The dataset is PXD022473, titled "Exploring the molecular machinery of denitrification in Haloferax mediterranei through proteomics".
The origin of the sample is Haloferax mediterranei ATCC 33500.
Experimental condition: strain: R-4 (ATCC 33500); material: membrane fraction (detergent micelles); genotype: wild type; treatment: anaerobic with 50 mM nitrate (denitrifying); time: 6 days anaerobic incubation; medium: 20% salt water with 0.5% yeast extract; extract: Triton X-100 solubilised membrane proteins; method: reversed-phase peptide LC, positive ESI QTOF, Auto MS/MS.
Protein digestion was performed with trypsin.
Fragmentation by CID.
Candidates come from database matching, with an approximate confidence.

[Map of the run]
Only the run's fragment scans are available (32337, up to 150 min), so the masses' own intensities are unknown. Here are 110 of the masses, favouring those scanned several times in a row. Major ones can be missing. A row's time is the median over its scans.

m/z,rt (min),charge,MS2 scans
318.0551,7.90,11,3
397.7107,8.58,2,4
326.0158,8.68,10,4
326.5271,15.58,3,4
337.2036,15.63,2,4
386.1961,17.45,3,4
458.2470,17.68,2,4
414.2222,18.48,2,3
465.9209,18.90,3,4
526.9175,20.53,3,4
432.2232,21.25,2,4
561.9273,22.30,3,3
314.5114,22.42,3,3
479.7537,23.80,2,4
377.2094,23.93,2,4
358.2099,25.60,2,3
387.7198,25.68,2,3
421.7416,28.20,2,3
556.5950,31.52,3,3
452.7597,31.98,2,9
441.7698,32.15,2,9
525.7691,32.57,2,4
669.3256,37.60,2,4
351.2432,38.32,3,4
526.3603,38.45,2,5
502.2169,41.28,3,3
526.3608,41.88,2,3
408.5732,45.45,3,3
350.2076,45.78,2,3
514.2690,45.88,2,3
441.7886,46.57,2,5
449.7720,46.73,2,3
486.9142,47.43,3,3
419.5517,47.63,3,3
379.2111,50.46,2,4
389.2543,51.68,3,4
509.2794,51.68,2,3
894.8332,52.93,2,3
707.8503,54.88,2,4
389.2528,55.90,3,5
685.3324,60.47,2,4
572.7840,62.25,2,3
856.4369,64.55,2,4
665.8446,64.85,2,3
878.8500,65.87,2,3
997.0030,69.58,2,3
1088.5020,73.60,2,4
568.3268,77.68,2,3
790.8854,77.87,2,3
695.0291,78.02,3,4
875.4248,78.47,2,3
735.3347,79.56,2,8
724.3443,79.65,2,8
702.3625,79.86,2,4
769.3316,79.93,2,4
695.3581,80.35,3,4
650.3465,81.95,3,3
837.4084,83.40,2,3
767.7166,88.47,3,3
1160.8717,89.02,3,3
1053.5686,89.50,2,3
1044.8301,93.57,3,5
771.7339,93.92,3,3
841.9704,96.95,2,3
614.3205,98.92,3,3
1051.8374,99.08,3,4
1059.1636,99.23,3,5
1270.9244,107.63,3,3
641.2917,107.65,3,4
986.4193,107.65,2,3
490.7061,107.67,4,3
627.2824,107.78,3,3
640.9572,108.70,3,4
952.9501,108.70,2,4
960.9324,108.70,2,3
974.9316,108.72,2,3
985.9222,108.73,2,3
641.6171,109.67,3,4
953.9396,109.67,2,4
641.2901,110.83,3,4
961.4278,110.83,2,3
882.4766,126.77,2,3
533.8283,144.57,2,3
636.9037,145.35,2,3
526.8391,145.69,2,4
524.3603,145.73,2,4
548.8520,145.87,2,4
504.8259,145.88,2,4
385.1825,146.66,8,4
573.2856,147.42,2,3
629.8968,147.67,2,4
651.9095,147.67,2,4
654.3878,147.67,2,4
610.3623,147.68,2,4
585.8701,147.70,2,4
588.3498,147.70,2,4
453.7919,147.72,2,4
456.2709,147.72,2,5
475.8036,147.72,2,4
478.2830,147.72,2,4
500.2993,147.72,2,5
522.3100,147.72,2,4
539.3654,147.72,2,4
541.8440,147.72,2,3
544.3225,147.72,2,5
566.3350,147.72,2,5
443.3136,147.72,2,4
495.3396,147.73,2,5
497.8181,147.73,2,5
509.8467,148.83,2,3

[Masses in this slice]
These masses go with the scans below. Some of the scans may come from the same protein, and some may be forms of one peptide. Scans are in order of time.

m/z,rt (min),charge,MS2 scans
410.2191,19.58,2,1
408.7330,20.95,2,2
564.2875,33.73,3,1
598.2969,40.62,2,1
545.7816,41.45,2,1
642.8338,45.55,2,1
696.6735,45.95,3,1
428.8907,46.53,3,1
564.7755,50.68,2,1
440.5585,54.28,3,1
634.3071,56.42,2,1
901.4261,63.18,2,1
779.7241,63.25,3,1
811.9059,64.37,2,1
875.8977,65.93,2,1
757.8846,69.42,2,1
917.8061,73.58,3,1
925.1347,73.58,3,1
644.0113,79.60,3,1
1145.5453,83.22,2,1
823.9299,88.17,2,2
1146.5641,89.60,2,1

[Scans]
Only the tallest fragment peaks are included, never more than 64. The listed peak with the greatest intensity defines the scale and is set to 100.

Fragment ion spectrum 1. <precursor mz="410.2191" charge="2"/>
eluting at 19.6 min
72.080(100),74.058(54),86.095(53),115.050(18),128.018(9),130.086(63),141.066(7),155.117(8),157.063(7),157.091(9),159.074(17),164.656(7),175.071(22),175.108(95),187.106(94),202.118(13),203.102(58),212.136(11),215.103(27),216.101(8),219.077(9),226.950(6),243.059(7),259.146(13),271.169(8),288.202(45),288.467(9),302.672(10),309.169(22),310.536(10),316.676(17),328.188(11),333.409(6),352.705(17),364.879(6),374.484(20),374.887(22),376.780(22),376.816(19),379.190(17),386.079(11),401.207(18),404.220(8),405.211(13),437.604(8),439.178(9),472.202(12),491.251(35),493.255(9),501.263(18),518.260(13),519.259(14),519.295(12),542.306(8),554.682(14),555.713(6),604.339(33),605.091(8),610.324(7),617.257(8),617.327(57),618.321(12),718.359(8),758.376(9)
Sequence: TTVDDIR
Match confidence: fairly high, 90%
Source protein: P-type Cu(+) transporter (zntA1, I3RAY9)
Explained peaks: imm V (72.080); imm L/I (86.095); a2 (175.108); b2 (203.102); y2 (288.202); y5^2 (309.169); prec-H2O^2 (401.207); y4 (518.260); y5 (617.327); y6 (718.359)

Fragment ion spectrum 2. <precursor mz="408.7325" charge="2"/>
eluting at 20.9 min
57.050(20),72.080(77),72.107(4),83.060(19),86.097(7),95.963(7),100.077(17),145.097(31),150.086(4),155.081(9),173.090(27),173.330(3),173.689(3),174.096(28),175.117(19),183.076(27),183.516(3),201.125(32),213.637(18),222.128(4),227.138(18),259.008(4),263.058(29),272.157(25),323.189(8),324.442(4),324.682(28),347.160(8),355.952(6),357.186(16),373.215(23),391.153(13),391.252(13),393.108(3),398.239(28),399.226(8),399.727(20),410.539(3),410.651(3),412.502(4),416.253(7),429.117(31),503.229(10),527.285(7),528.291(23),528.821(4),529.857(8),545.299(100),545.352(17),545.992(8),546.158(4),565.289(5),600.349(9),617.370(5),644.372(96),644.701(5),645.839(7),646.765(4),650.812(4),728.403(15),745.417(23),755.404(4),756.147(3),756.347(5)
Sequence: ATVEQLR
Match confidence: medium, 80%
Also possible: other - very low, 20%
Source protein: P-type Cu(+) transporter (zntA1, I3RAY9), if the peptide is right
Explained peaks: imm V (72.080); imm L/I (86.097); a2 (145.097); b2-H2O (155.081); b2 (173.090); y1 (175.117); b3 (272.157); y6^2 (373.215); y3-NH3 (399.226); prec-H2O^2 (399.727); y3 (416.253); y4-H2O (527.285); y4 (545.299); y5 (644.372); y6-NH3 (728.403); y6 (745.417)

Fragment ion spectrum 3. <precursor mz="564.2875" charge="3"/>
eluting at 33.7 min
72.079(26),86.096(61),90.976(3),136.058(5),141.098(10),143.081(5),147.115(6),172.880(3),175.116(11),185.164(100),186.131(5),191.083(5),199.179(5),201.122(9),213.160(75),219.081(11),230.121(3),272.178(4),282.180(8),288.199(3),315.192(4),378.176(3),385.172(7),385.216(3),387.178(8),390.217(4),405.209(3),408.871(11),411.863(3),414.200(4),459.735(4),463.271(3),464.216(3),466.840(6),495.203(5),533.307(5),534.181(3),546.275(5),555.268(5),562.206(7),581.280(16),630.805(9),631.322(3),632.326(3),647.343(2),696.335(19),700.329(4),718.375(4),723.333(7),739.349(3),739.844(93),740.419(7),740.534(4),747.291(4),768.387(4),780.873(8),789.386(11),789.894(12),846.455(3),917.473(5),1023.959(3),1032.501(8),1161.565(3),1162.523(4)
Sequence: IVSMVEDAQANKTER
Match confidence: high, 99%
Source protein: P-type Cu(+) transporter (zntA1, I3RAY9)
Explained peaks: imm V (72.079); imm L/I (86.096); y1 (175.116); a2 (185.164); internal SM-CO (191.083); b2 (213.160); internal SM (219.081); b3-H2O (282.180); y3 (405.209); y4 (533.307); y10^2 (581.280); y11^2 (630.805); y5 (647.343); y12^2 (696.335); y6 (718.375); y13^2 (739.844); y14-NH3^2 (780.873); y14^2 (789.386); y14^2+i (789.894); y7 (846.455); y8 (917.473); y9 (1032.501); y10 (1161.565)

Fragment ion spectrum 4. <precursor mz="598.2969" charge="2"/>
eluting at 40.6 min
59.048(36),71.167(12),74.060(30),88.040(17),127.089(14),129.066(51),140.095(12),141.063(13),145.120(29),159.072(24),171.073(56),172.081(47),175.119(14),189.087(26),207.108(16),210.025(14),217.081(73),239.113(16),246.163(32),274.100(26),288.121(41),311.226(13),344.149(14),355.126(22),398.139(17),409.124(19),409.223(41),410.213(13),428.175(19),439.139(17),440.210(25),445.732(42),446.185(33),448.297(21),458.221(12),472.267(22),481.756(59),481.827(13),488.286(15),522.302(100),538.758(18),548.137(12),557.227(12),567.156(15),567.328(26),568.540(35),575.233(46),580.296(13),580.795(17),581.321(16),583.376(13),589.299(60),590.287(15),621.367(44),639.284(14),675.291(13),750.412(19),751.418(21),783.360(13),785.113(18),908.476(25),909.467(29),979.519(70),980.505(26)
Sequence: TDAGTEVLYAR
Match confidence: fairly high, 90%
Source protein: Citryl-CoA lyase (citE, I3R4R4)
Explained peaks: a1 (74.060); imm D (88.040); internal AG (129.066); y1 (175.119); a2 (189.087); b2 (217.081); b3 (288.121); y3 (409.223); b5-H2O (428.175); y8-H2O^2 (445.732); b5 (446.185); y9-NH3^2 (481.756); y4 (522.302); b6-H2O (557.227); b6 (575.233); prec-H2O^2 (589.299); y5 (621.367); y6 (750.412); y8 (908.476); y9 (979.519)

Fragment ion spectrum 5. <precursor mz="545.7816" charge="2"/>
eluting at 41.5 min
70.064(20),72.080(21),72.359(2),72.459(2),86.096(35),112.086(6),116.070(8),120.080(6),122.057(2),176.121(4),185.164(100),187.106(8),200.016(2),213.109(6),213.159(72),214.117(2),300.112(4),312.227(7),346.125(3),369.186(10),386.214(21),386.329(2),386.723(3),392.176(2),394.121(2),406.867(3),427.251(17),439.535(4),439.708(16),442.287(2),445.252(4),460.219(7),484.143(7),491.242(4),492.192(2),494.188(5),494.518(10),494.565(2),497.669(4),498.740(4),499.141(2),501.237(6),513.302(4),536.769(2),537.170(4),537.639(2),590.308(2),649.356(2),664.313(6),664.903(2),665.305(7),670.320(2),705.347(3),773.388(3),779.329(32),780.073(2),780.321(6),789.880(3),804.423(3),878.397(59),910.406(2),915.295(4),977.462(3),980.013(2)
Sequence: LVVDYDPNR
Match confidence: high, 99%
Source protein: P-type Cu(+) transporter (zntA1, I3RAY9)
Explained peaks: imm P (70.064); imm V (72.080); imm L/I (86.096); imm R-NH3 (112.086); a2 (185.164); b2 (213.159); b3 (312.227); y3-NH3 (369.186); y3 (386.214); internal DYD (394.121); b4 (427.251); y7^2 (439.708); y4 (501.237); prec-H2O^2 (536.769); b5 (590.308); y5 (664.313); b6 (705.347); y6 (779.329); y7 (878.397); y8 (977.462)

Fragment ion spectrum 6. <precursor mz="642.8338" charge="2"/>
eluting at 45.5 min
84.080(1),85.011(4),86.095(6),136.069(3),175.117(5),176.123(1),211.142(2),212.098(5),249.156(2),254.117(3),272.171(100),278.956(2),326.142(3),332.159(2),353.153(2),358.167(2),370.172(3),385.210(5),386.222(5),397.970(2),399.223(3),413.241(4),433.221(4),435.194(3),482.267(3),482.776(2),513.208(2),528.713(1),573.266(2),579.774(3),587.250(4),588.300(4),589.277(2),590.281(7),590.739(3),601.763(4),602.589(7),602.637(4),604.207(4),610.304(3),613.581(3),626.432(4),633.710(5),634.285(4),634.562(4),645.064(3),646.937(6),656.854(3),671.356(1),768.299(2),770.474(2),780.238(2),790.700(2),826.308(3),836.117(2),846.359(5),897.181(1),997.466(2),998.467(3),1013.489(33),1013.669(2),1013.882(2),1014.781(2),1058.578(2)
Sequence: RLDGIDDIDPR
Match confidence: low, 60%
Also possible: other - low, 40%
Source protein: P-type Cu(+) transporter (zntA1, I3RAY9), if the peptide is right
Explained peaks: imm L/I (86.095); y1 (175.117); y1+i (176.123); y2 (272.171); y3-NH3 (370.172); internal LDGI (399.223); y4-H2O (482.267); y9-H2O (997.466); y9-H2O+i (998.467); b9 (1013.489)

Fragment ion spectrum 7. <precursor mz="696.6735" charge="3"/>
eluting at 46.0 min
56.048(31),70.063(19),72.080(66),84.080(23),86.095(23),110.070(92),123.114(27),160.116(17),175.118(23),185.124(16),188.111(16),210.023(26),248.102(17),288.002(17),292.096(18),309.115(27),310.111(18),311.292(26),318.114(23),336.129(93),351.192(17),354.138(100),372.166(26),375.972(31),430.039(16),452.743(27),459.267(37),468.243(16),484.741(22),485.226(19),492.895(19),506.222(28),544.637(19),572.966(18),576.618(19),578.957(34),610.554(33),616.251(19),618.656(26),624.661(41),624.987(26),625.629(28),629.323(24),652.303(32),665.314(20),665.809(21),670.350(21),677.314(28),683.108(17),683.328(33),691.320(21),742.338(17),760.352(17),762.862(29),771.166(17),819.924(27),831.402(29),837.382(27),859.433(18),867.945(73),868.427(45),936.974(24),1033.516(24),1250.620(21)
Sequence: SEHPIGEAIVSHAEGN[+0.9840]GVAGR
Match confidence: medium, 70%
Also possible: other - very low, 30%
Source protein: P-type Cu(+) transporter (zntA1, I3RAY9), if the peptide is right
Explained peaks: imm P (70.063); imm V (72.080); imm L/I (86.095); imm H (110.070); y1 (175.118); b3-H2O (336.129); b3 (354.138); y8-NH3^2 (372.166); y5 (459.267); internal PIGEA (468.243); y18^3 (578.957); b12^2 (629.323); y8-H2O (742.338); y8 (760.352); y16^2 (762.862); y9 (831.402); y18-NH3^2 (859.433); y18^2 (867.945); b10 (1033.516); y13-NH3 (1250.620)

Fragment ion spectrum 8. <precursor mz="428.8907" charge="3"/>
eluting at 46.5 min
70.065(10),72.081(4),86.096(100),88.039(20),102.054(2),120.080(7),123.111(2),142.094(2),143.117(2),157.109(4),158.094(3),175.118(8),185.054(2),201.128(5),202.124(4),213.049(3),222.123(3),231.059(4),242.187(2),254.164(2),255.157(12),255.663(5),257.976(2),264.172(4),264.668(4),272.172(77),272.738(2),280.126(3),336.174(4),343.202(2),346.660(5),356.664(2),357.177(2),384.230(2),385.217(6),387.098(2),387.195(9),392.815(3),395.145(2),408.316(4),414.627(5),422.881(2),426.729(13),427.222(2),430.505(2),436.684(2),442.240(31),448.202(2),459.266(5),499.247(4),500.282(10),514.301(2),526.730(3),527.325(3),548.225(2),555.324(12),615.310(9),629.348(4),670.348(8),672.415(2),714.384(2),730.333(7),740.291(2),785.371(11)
Sequence: RLDGIDDIDPR
Match confidence: high, 99%
Source protein: P-type Cu(+) transporter (zntA1, I3RAY9)
Explained peaks: imm P (70.065); imm L/I (86.096); imm D (88.039); y1-H2O (157.109); y1-NH3 (158.094); y1 (175.118); internal DD (231.059); y2 (272.172); y6-H2O^2 (356.664); b3 (385.217); y3 (387.195); prec-H2O^3 (422.881); b4 (442.240); y4 (500.282); a5 (527.325); b5 (555.324); y5 (615.310); b6 (670.348); y6 (730.333); b7 (785.371)

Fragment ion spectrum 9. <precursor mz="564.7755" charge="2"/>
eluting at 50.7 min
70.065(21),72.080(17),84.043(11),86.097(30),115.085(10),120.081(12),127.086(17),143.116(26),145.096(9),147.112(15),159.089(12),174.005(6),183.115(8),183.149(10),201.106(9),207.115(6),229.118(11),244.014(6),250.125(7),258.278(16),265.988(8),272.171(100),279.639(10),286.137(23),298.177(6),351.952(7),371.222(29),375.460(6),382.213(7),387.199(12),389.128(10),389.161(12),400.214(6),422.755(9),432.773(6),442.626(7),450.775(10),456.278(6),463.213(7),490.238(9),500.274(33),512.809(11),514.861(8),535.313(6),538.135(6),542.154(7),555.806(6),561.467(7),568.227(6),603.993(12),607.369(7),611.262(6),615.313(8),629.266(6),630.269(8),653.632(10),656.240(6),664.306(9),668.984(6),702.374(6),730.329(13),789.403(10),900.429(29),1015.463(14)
Compared with scan 8, this peptide measures about 156.11 Da lighter. The peaks in common include that scan's y2, y3, y4, y5 and y6. Moved by the same mass: scan 8's b7 to 629.266 (b6 here).
Sequence: LDGIDDIDPR
Match confidence: fairly high, 90%
Source protein: P-type Cu(+) transporter (zntA1, I3RAY9)
Explained peaks: imm P (70.065); imm L/I (86.097); b2 (229.118); y2 (272.171); b3 (286.137); y3 (387.199); y4 (500.274); b6-H2O (611.262); y5 (615.313); b6 (629.266); y6 (730.329); y8 (900.429); y9 (1015.463)

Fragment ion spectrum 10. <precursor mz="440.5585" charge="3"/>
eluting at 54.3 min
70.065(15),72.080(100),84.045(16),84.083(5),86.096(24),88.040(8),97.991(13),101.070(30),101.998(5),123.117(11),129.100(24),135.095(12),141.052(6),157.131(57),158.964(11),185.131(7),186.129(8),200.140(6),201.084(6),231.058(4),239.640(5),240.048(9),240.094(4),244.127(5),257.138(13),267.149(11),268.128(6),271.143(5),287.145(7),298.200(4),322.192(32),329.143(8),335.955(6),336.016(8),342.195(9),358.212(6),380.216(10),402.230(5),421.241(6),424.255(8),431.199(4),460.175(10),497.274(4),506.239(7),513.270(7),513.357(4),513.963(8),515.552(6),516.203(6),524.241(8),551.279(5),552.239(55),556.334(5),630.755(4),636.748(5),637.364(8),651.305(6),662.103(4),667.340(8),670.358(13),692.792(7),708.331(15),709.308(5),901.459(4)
Sequence: AIAEQVGVDDFR
Match confidence: high, 99%
Source protein: P-type Cu(+) transporter (zntA1, I3RAY9)
Explained peaks: imm V (72.080); imm E-H2O (84.045); imm L/I (86.096); imm D (88.040); a2 (157.131); b2 (185.131); y2 (322.192); b5 (513.270); y9-NH3^2 (524.241); y4 (552.239); y5 (651.305); y6 (708.331)

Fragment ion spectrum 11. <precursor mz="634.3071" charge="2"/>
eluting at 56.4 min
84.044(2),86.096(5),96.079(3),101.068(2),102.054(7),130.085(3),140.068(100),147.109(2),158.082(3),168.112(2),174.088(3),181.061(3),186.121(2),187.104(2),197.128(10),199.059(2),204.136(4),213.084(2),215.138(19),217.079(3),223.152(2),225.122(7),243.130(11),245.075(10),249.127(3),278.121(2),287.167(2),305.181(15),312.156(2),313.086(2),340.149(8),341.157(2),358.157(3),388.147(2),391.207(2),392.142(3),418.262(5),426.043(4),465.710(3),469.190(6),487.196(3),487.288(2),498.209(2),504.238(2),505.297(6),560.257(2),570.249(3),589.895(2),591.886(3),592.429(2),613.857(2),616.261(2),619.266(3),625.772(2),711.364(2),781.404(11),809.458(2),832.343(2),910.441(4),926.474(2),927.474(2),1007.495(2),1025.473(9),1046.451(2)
Sequence: EIDEFESITGK
Match confidence: high, 99%
Source protein: P-type Cu(+) transporter (zntA1, I3RAY9)
Explained peaks: imm E-H2O (84.044); imm L/I (86.096); a1 (102.054); y1-NH3 (130.085); y1 (147.109); y2-H2O (186.121); y2-NH3 (187.104); y2 (204.136); a2 (215.138); internal ES (217.079); b2-H2O (225.122); b2 (243.130); internal DE (245.075); y3-H2O (287.167); y3 (305.181); b3-H2O (340.149); b3 (358.157); y7^2 (391.207); internal DEF (392.142); y4 (418.262); b4-H2O (469.190); b4 (487.196); y5-H2O (487.288); y9-H2O^2 (504.238); y5 (505.297); b5-H2O (616.261); y7 (781.404); b7-H2O (832.343); y8 (910.441); y9 (1025.473); b9-H2O (1046.451)

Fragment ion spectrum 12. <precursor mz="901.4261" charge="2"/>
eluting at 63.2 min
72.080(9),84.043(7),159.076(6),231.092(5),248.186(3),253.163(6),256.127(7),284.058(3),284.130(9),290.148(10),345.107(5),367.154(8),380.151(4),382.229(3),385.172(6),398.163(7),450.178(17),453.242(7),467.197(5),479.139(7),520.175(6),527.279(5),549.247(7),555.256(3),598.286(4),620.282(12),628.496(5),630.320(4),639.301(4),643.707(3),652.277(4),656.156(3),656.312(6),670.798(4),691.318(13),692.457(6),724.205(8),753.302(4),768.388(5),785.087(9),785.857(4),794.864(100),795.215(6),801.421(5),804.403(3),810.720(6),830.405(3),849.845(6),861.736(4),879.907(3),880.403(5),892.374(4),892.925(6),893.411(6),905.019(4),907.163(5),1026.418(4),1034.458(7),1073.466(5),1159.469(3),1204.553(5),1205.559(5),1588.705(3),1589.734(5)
Sequence: VNPGETGLDDIAAVC[+57.0215]DR
Match confidence: high, 99%
Source protein: Citryl-CoA lyase (citE, I3R4R4)
Explained peaks: imm V (72.080); internal TG (159.076); y2 (290.148); internal PGET (385.172); y3 (450.178); y4 (549.247); b6 (598.286); y5 (620.282); y6 (691.318); b8 (768.388); y15-H2O^2 (785.857); y15^2 (794.864); y7 (804.403); prec-NH3^2 (892.925); y9 (1034.458); y11 (1204.553); y11+i (1205.559); y15 (1588.705)

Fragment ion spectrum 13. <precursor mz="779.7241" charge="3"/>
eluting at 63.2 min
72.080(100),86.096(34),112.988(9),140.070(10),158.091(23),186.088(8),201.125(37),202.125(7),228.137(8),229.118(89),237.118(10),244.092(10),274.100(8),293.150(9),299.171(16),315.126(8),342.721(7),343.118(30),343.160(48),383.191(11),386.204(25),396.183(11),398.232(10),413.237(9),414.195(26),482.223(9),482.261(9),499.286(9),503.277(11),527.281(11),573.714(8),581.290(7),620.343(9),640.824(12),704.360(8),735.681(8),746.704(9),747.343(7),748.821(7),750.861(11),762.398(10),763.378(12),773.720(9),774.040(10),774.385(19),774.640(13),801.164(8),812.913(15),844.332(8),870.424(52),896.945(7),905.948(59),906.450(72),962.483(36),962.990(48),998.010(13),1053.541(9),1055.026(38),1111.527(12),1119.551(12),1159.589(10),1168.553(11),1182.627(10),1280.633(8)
Sequence: VENALADTSGVLDYETRPTTGK
Match confidence: fairly high, 90%
Source protein: P-type Cu(+) transporter (zntA1, I3RAY9)
Explained peaks: imm V (72.080); imm L/I (86.096); internal NA-CO (158.091); internal NA (186.088); a2 (201.125); b2 (229.118); internal EN (244.092); internal NAL (299.171); b3 (343.160); a4 (386.204); b4-H2O (396.183); b4 (414.195); a5 (499.286); y5 (503.277); b5 (527.281); b6-NH3 (581.290); y11^2 (640.824); y21^3 (746.704); y14^2 (762.398); prec-H2O^3 (773.720); prec-NH3^3 (774.040); y15^2 (812.913); y16^2 (870.424); y17-H2O^2 (896.945); y17^2 (905.948); y17^2+i (906.450); y18^2 (962.483); y18^2+i (962.990); y19^2 (998.010); y20^2 (1055.026); y21^2 (1119.551); y11 (1280.633)

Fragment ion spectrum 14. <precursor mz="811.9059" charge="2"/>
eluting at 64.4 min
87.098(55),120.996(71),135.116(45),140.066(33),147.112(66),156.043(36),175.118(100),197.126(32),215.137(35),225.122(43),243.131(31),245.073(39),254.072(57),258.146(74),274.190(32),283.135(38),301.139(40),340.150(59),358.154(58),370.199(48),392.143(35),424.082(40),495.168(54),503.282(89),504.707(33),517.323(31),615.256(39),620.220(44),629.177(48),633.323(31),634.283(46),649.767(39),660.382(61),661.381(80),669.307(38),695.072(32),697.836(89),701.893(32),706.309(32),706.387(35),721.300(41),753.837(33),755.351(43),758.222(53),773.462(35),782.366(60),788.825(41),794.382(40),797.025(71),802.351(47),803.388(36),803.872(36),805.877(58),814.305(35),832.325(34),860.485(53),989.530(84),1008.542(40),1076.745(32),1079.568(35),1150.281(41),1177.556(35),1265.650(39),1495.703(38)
Compared with scan 11, the neutral mass is about 355.20 Da heavier. The peaks in common include scan 11's b2. Moved by the same mass: scan 11's y3 to 660.382 (y6 here), y4 to 773.462 (y7 here), y5 to 860.485 (y8 here), y8 to 1265.650 (y11 here).
Sequence: EIDEFESITGK[+43.0058]GVR
Match confidence: medium, 75%
Also possible: other - very low, 25%
Source protein: P-type Cu(+) transporter (zntA1, I3RAY9), if the peptide is right
Explained peaks: y1 (175.118); a2 (215.137); b2-H2O (225.122); b2 (243.131); y2 (274.190); b3-H2O (340.150); internal DEF (392.143); y11^2 (633.323); b5 (634.283); y6 (660.382); y7 (773.462); prec-NH3^2 (803.388); b7-H2O (832.325); y8 (860.485); y9 (989.530); y11 (1265.650)

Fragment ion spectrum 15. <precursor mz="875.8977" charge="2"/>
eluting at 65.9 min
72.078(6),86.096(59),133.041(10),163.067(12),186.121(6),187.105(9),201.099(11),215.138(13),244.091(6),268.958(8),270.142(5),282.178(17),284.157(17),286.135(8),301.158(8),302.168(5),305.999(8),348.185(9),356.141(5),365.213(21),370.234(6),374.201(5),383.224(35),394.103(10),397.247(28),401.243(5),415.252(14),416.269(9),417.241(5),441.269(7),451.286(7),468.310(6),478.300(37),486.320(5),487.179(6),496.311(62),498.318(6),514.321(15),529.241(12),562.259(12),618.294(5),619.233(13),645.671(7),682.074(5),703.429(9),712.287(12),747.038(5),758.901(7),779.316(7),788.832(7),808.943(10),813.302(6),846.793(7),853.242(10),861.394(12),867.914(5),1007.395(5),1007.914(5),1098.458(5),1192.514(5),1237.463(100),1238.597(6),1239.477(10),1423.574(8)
Sequence: ITLSVPDMDC[+57.0215]PSC[+57.0215]AGK
Match confidence: fairly high, 90%
Source protein: P-type Cu(+) transporter (zntA1, I3RAY9)
Explained peaks: imm V (72.078); imm L/I (86.096); imm C(cam) (133.041); y2-H2O (186.121); y2-NH3 (187.105); b2 (215.138); internal TLS (302.168); b4-H2O (397.247); b4 (415.252); b5-H2O (496.311); b5 (514.321); y11^2 (619.233); y13^2 (712.287); y7 (779.316); y11 (1237.463); y13 (1423.574)

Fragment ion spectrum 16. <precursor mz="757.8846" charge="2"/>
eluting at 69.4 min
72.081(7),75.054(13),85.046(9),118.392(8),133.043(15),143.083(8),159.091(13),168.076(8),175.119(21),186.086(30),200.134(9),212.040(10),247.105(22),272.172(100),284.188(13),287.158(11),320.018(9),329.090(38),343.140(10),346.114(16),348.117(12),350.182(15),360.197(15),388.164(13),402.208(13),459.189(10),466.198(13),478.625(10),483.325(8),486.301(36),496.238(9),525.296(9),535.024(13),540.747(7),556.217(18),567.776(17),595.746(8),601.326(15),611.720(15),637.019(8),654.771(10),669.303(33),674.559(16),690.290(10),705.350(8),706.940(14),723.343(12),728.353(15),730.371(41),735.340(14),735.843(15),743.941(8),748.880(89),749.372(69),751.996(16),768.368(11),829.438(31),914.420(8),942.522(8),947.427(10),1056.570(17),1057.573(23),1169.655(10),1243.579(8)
Sequence: QGC[+57.0215]LNLVEDTIPR
Match confidence: high, 99%
Source protein: P-type Cu(+) transporter (zntA1, I3RAY9)
Explained peaks: imm V (72.081); imm C(cam) (133.043); b2-H2O (168.076); y1 (175.119); b2 (186.086); y2 (272.172); b3-NH3 (329.090); b3 (346.114); internal C[+57.0215]LN (388.164); y4 (486.301); b5-NH3 (556.217); y5 (601.326); b6-NH3 (669.303); y6 (730.371); prec-H2O^2 (748.880); prec-NH3^2 (749.372); b7-NH3 (768.368); y7 (829.438); y8 (942.522); y9 (1056.570); y10 (1169.655); b11 (1243.579)

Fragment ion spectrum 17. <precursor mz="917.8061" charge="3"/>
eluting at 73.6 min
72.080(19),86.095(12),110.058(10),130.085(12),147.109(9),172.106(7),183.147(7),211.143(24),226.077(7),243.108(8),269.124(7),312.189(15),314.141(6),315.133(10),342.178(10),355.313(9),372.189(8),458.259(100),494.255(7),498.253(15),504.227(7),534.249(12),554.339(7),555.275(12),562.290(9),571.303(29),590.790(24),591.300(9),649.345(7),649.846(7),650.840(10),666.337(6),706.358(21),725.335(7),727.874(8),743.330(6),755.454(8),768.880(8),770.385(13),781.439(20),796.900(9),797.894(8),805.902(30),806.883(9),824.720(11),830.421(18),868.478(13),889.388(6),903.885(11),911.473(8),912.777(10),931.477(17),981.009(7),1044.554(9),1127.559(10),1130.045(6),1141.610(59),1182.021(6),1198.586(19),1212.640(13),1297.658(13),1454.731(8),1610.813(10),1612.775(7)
Sequence: IPVDGSVLSGDSAVNQAPITGESVPVDK
Match confidence: fairly high, 90%
Source protein: P-type Cu(+) transporter (zntA1, I3RAY9)
Explained peaks: imm V (72.080); imm L/I (86.095); y1-NH3 (130.085); a2 (183.147); b2 (211.143); internal NQ (243.108); internal PIT (312.189); internal VNQ (342.178); internal SAVN (372.189); y4 (458.259); internal PITGE (498.253); internal PVDGSV (555.275); y11^2 (571.303); y14^2 (727.874); b8 (781.439); y8 (830.421); b9 (868.478); y9 (931.477); y10 (1044.554); b12 (1127.559); y11 (1141.610); b13 (1198.586); y12 (1212.640); b14 (1297.658); y14 (1454.731); b17 (1610.813)

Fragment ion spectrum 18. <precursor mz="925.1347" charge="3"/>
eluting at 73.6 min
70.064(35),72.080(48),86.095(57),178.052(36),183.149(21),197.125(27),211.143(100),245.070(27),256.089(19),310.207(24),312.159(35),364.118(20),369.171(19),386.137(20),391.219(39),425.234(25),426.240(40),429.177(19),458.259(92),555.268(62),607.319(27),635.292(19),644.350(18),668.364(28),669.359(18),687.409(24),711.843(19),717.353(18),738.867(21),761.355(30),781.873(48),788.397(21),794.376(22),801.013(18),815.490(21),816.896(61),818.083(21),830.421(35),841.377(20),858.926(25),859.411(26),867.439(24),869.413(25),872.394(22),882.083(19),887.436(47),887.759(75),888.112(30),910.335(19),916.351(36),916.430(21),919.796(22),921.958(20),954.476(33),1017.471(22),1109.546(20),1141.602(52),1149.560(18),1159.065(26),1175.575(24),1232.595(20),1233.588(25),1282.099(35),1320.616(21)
Sequence: no reliable match

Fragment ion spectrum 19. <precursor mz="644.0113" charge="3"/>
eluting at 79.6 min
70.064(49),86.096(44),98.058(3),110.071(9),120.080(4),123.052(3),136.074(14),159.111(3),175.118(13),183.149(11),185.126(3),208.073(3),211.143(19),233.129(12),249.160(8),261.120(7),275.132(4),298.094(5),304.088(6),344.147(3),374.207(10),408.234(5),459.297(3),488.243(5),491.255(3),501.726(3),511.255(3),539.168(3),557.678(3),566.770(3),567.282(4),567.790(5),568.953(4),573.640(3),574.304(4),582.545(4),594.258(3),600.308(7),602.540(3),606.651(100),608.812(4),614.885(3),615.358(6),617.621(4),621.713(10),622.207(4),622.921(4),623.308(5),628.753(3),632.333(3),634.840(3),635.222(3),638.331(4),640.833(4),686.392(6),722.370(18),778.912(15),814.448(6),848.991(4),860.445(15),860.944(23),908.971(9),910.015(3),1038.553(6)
Sequence: LPYLYELSHQANNVIR
Match confidence: high, 99%
Source protein: P-type Cu(+) transporter (zntA1, I3RAY9)
Explained peaks: imm P (70.064); imm L/I (86.096); imm H (110.071); imm Y (136.074); y1 (175.118); a2 (183.149); b2 (211.143); b3 (374.207); y9-NH3^2 (511.255); y5 (615.358); b5-H2O (632.333); prec-NH3^3 (638.331); y11^2 (640.833); y6 (686.392); y12^2 (722.370); y13^2 (778.912); y7 (814.448); y14^2 (860.445); y14^2+i (860.944); y15^2 (908.971); y9 (1038.553)

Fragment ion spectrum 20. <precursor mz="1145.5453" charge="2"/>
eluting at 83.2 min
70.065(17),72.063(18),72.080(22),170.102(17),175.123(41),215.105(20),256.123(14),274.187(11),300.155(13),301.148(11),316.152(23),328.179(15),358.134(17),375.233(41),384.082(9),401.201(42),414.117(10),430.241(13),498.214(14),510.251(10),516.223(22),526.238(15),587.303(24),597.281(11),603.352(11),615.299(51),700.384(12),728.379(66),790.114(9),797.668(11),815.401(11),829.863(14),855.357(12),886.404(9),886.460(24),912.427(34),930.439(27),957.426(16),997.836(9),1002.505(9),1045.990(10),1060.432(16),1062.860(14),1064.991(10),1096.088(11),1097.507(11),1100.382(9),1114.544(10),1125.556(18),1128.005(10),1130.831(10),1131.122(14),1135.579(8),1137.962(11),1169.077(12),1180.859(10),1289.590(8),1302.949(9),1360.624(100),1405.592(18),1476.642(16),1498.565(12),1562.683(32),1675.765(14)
Sequence: EAVTDVLSDPDFDPDAEVTVR
Match confidence: high, 98%
Source protein: Citryl-CoA lyase (citE, I3R4R4)
Explained peaks: imm P (70.065); imm V (72.080); y2 (274.187); b3 (300.155); y3 (375.233); b4 (401.201); b5-H2O (498.214); b5 (516.223); a6 (587.303); b6-H2O (597.281); y5 (603.352); b6 (615.299); a7 (700.384); b7 (728.379); b8 (815.401); y15-NH3^2 (829.863); y8 (886.460); b9-H2O (912.427); b9 (930.439); b12 (1289.590); y12 (1360.624); y14 (1562.683); y15 (1675.765)

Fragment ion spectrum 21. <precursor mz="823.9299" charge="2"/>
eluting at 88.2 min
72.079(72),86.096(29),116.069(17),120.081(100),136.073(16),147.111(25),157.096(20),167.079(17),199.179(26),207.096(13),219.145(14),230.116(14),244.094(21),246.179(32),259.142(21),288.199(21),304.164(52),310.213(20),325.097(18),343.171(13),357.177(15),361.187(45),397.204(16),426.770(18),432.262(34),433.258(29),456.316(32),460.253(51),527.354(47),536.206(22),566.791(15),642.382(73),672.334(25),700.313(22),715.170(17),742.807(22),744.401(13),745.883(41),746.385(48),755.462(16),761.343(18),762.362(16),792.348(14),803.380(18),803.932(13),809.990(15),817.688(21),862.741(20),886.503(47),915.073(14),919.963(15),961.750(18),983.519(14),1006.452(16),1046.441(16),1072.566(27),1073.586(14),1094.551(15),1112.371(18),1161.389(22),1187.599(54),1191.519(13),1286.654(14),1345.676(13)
Sequence: GVFGVDGEMIDAPLVK
Match confidence: high, 99%
Source protein: Citryl-CoA lyase (citE, I3R4R4)
Explained peaks: imm V (72.079); imm L/I (86.096); imm F (120.081); y1 (147.111); b2 (157.096); y2 (246.179); b3 (304.164); internal PLV (310.213); b4-H2O (343.171); b4 (361.187); internal IDAP (397.204); a5 (432.262); y4 (456.316); b5 (460.253); y5 (527.354); y6 (642.382); y14^2 (745.883); y14^2+i (746.385); y7 (755.462); b8 (761.343); y8 (886.503); y10 (1072.566); y11 (1187.599); b12 (1191.519); y12 (1286.654)

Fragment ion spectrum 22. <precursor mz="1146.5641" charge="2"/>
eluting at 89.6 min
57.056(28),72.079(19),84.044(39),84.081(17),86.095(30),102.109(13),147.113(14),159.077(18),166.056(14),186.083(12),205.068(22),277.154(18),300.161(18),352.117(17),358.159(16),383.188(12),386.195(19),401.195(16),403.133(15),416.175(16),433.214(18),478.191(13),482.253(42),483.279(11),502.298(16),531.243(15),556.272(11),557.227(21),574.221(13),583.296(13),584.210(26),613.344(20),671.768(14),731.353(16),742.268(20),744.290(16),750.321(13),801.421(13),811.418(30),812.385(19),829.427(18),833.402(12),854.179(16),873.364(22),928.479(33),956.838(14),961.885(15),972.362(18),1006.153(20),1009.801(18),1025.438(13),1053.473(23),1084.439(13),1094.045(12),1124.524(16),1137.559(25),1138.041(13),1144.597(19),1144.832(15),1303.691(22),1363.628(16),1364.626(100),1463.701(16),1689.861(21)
Sequence: GELTVTDIVPVN[+0.9840]GYSEDDVLR
Match confidence: fairly high, 85%
Also possible: other - very low, 15%
Source protein: P-type Cu(+) transporter (zntA1, I3RAY9)
Explained peaks: imm V (72.079); imm E-H2O (84.044); imm L/I (86.095); a2 (159.077); b3 (300.161); b4-H2O (383.188); b4 (401.195); b5-H2O (482.253); y4 (502.298); b8-H2O (811.418); b8 (829.427); y7 (833.402); y9 (1053.473); prec-H2O^2 (1137.559); prec-NH3^2 (1138.041); y12 (1364.626); y13 (1463.701)

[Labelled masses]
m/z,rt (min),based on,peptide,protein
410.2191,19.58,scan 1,TTVDDIR,zntA1
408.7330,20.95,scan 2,ATVEQLR (uncertain),"zntA1, if the peptide is right"
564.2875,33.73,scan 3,IVSMVEDAQANKTER,zntA1
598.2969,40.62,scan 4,TDAGTEVLYAR,citE
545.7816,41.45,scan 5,LVVDYDPNR,zntA1
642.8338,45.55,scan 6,RLDGIDDIDPR (uncertain),"zntA1, if the peptide is right"
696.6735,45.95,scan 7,SEHPIGEAIVSHAEGN[+0.9840]GVAGR (uncertain),"zntA1, if the peptide is right"
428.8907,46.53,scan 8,RLDGIDDIDPR,zntA1
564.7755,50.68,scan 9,LDGIDDIDPR,zntA1
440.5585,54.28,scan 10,AIAEQVGVDDFR,zntA1
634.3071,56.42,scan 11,EIDEFESITGK,zntA1
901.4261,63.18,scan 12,VNPGETGLDDIAAVC[+57.0215]DR,citE
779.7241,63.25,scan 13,VENALADTSGVLDYETRPTTGK,zntA1
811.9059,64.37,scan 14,EIDEFESITGK[+43.0058]GVR (uncertain),"zntA1, if the peptide is right"
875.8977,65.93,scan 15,ITLSVPDMDC[+57.0215]PSC[+57.0215]AGK,zntA1
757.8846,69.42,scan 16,QGC[+57.0215]LNLVEDTIPR,zntA1
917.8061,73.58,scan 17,IPVDGSVLSGDSAVNQAPITGESVPVDK,zntA1
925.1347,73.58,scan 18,not assigned,-
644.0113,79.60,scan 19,LPYLYELSHQANNVIR,zntA1
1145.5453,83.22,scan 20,EAVTDVLSDPDFDPDAEVTVR,citE
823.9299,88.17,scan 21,GVFGVDGEMIDAPLVK,citE
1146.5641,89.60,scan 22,GELTVTDIVPVN[+0.9840]GYSEDDVLR,zntA1

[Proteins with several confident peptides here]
- Scans 1, 3, 5, 8, 9, 10, 11, 13, 15, 16, 17, 19 and 22: 13 peptides of P-type Cu(+) transporter (zntA1, I3RAY9). These scans cover residues 79-89, 95-110, 129-166, 381-408, 441-455, 556-576, 606-616, 665-677, 735-746 and 814-829 of its 882 residues. Scans 2, 6, 7 and 14 may belong here too.
- Scans 4, 12, 20 and 21: 4 peptides of Citryl-CoA lyase (citE, I3R4R4). These scans cover residues 46-83, 157-167 and 251-266 of its 279 residues.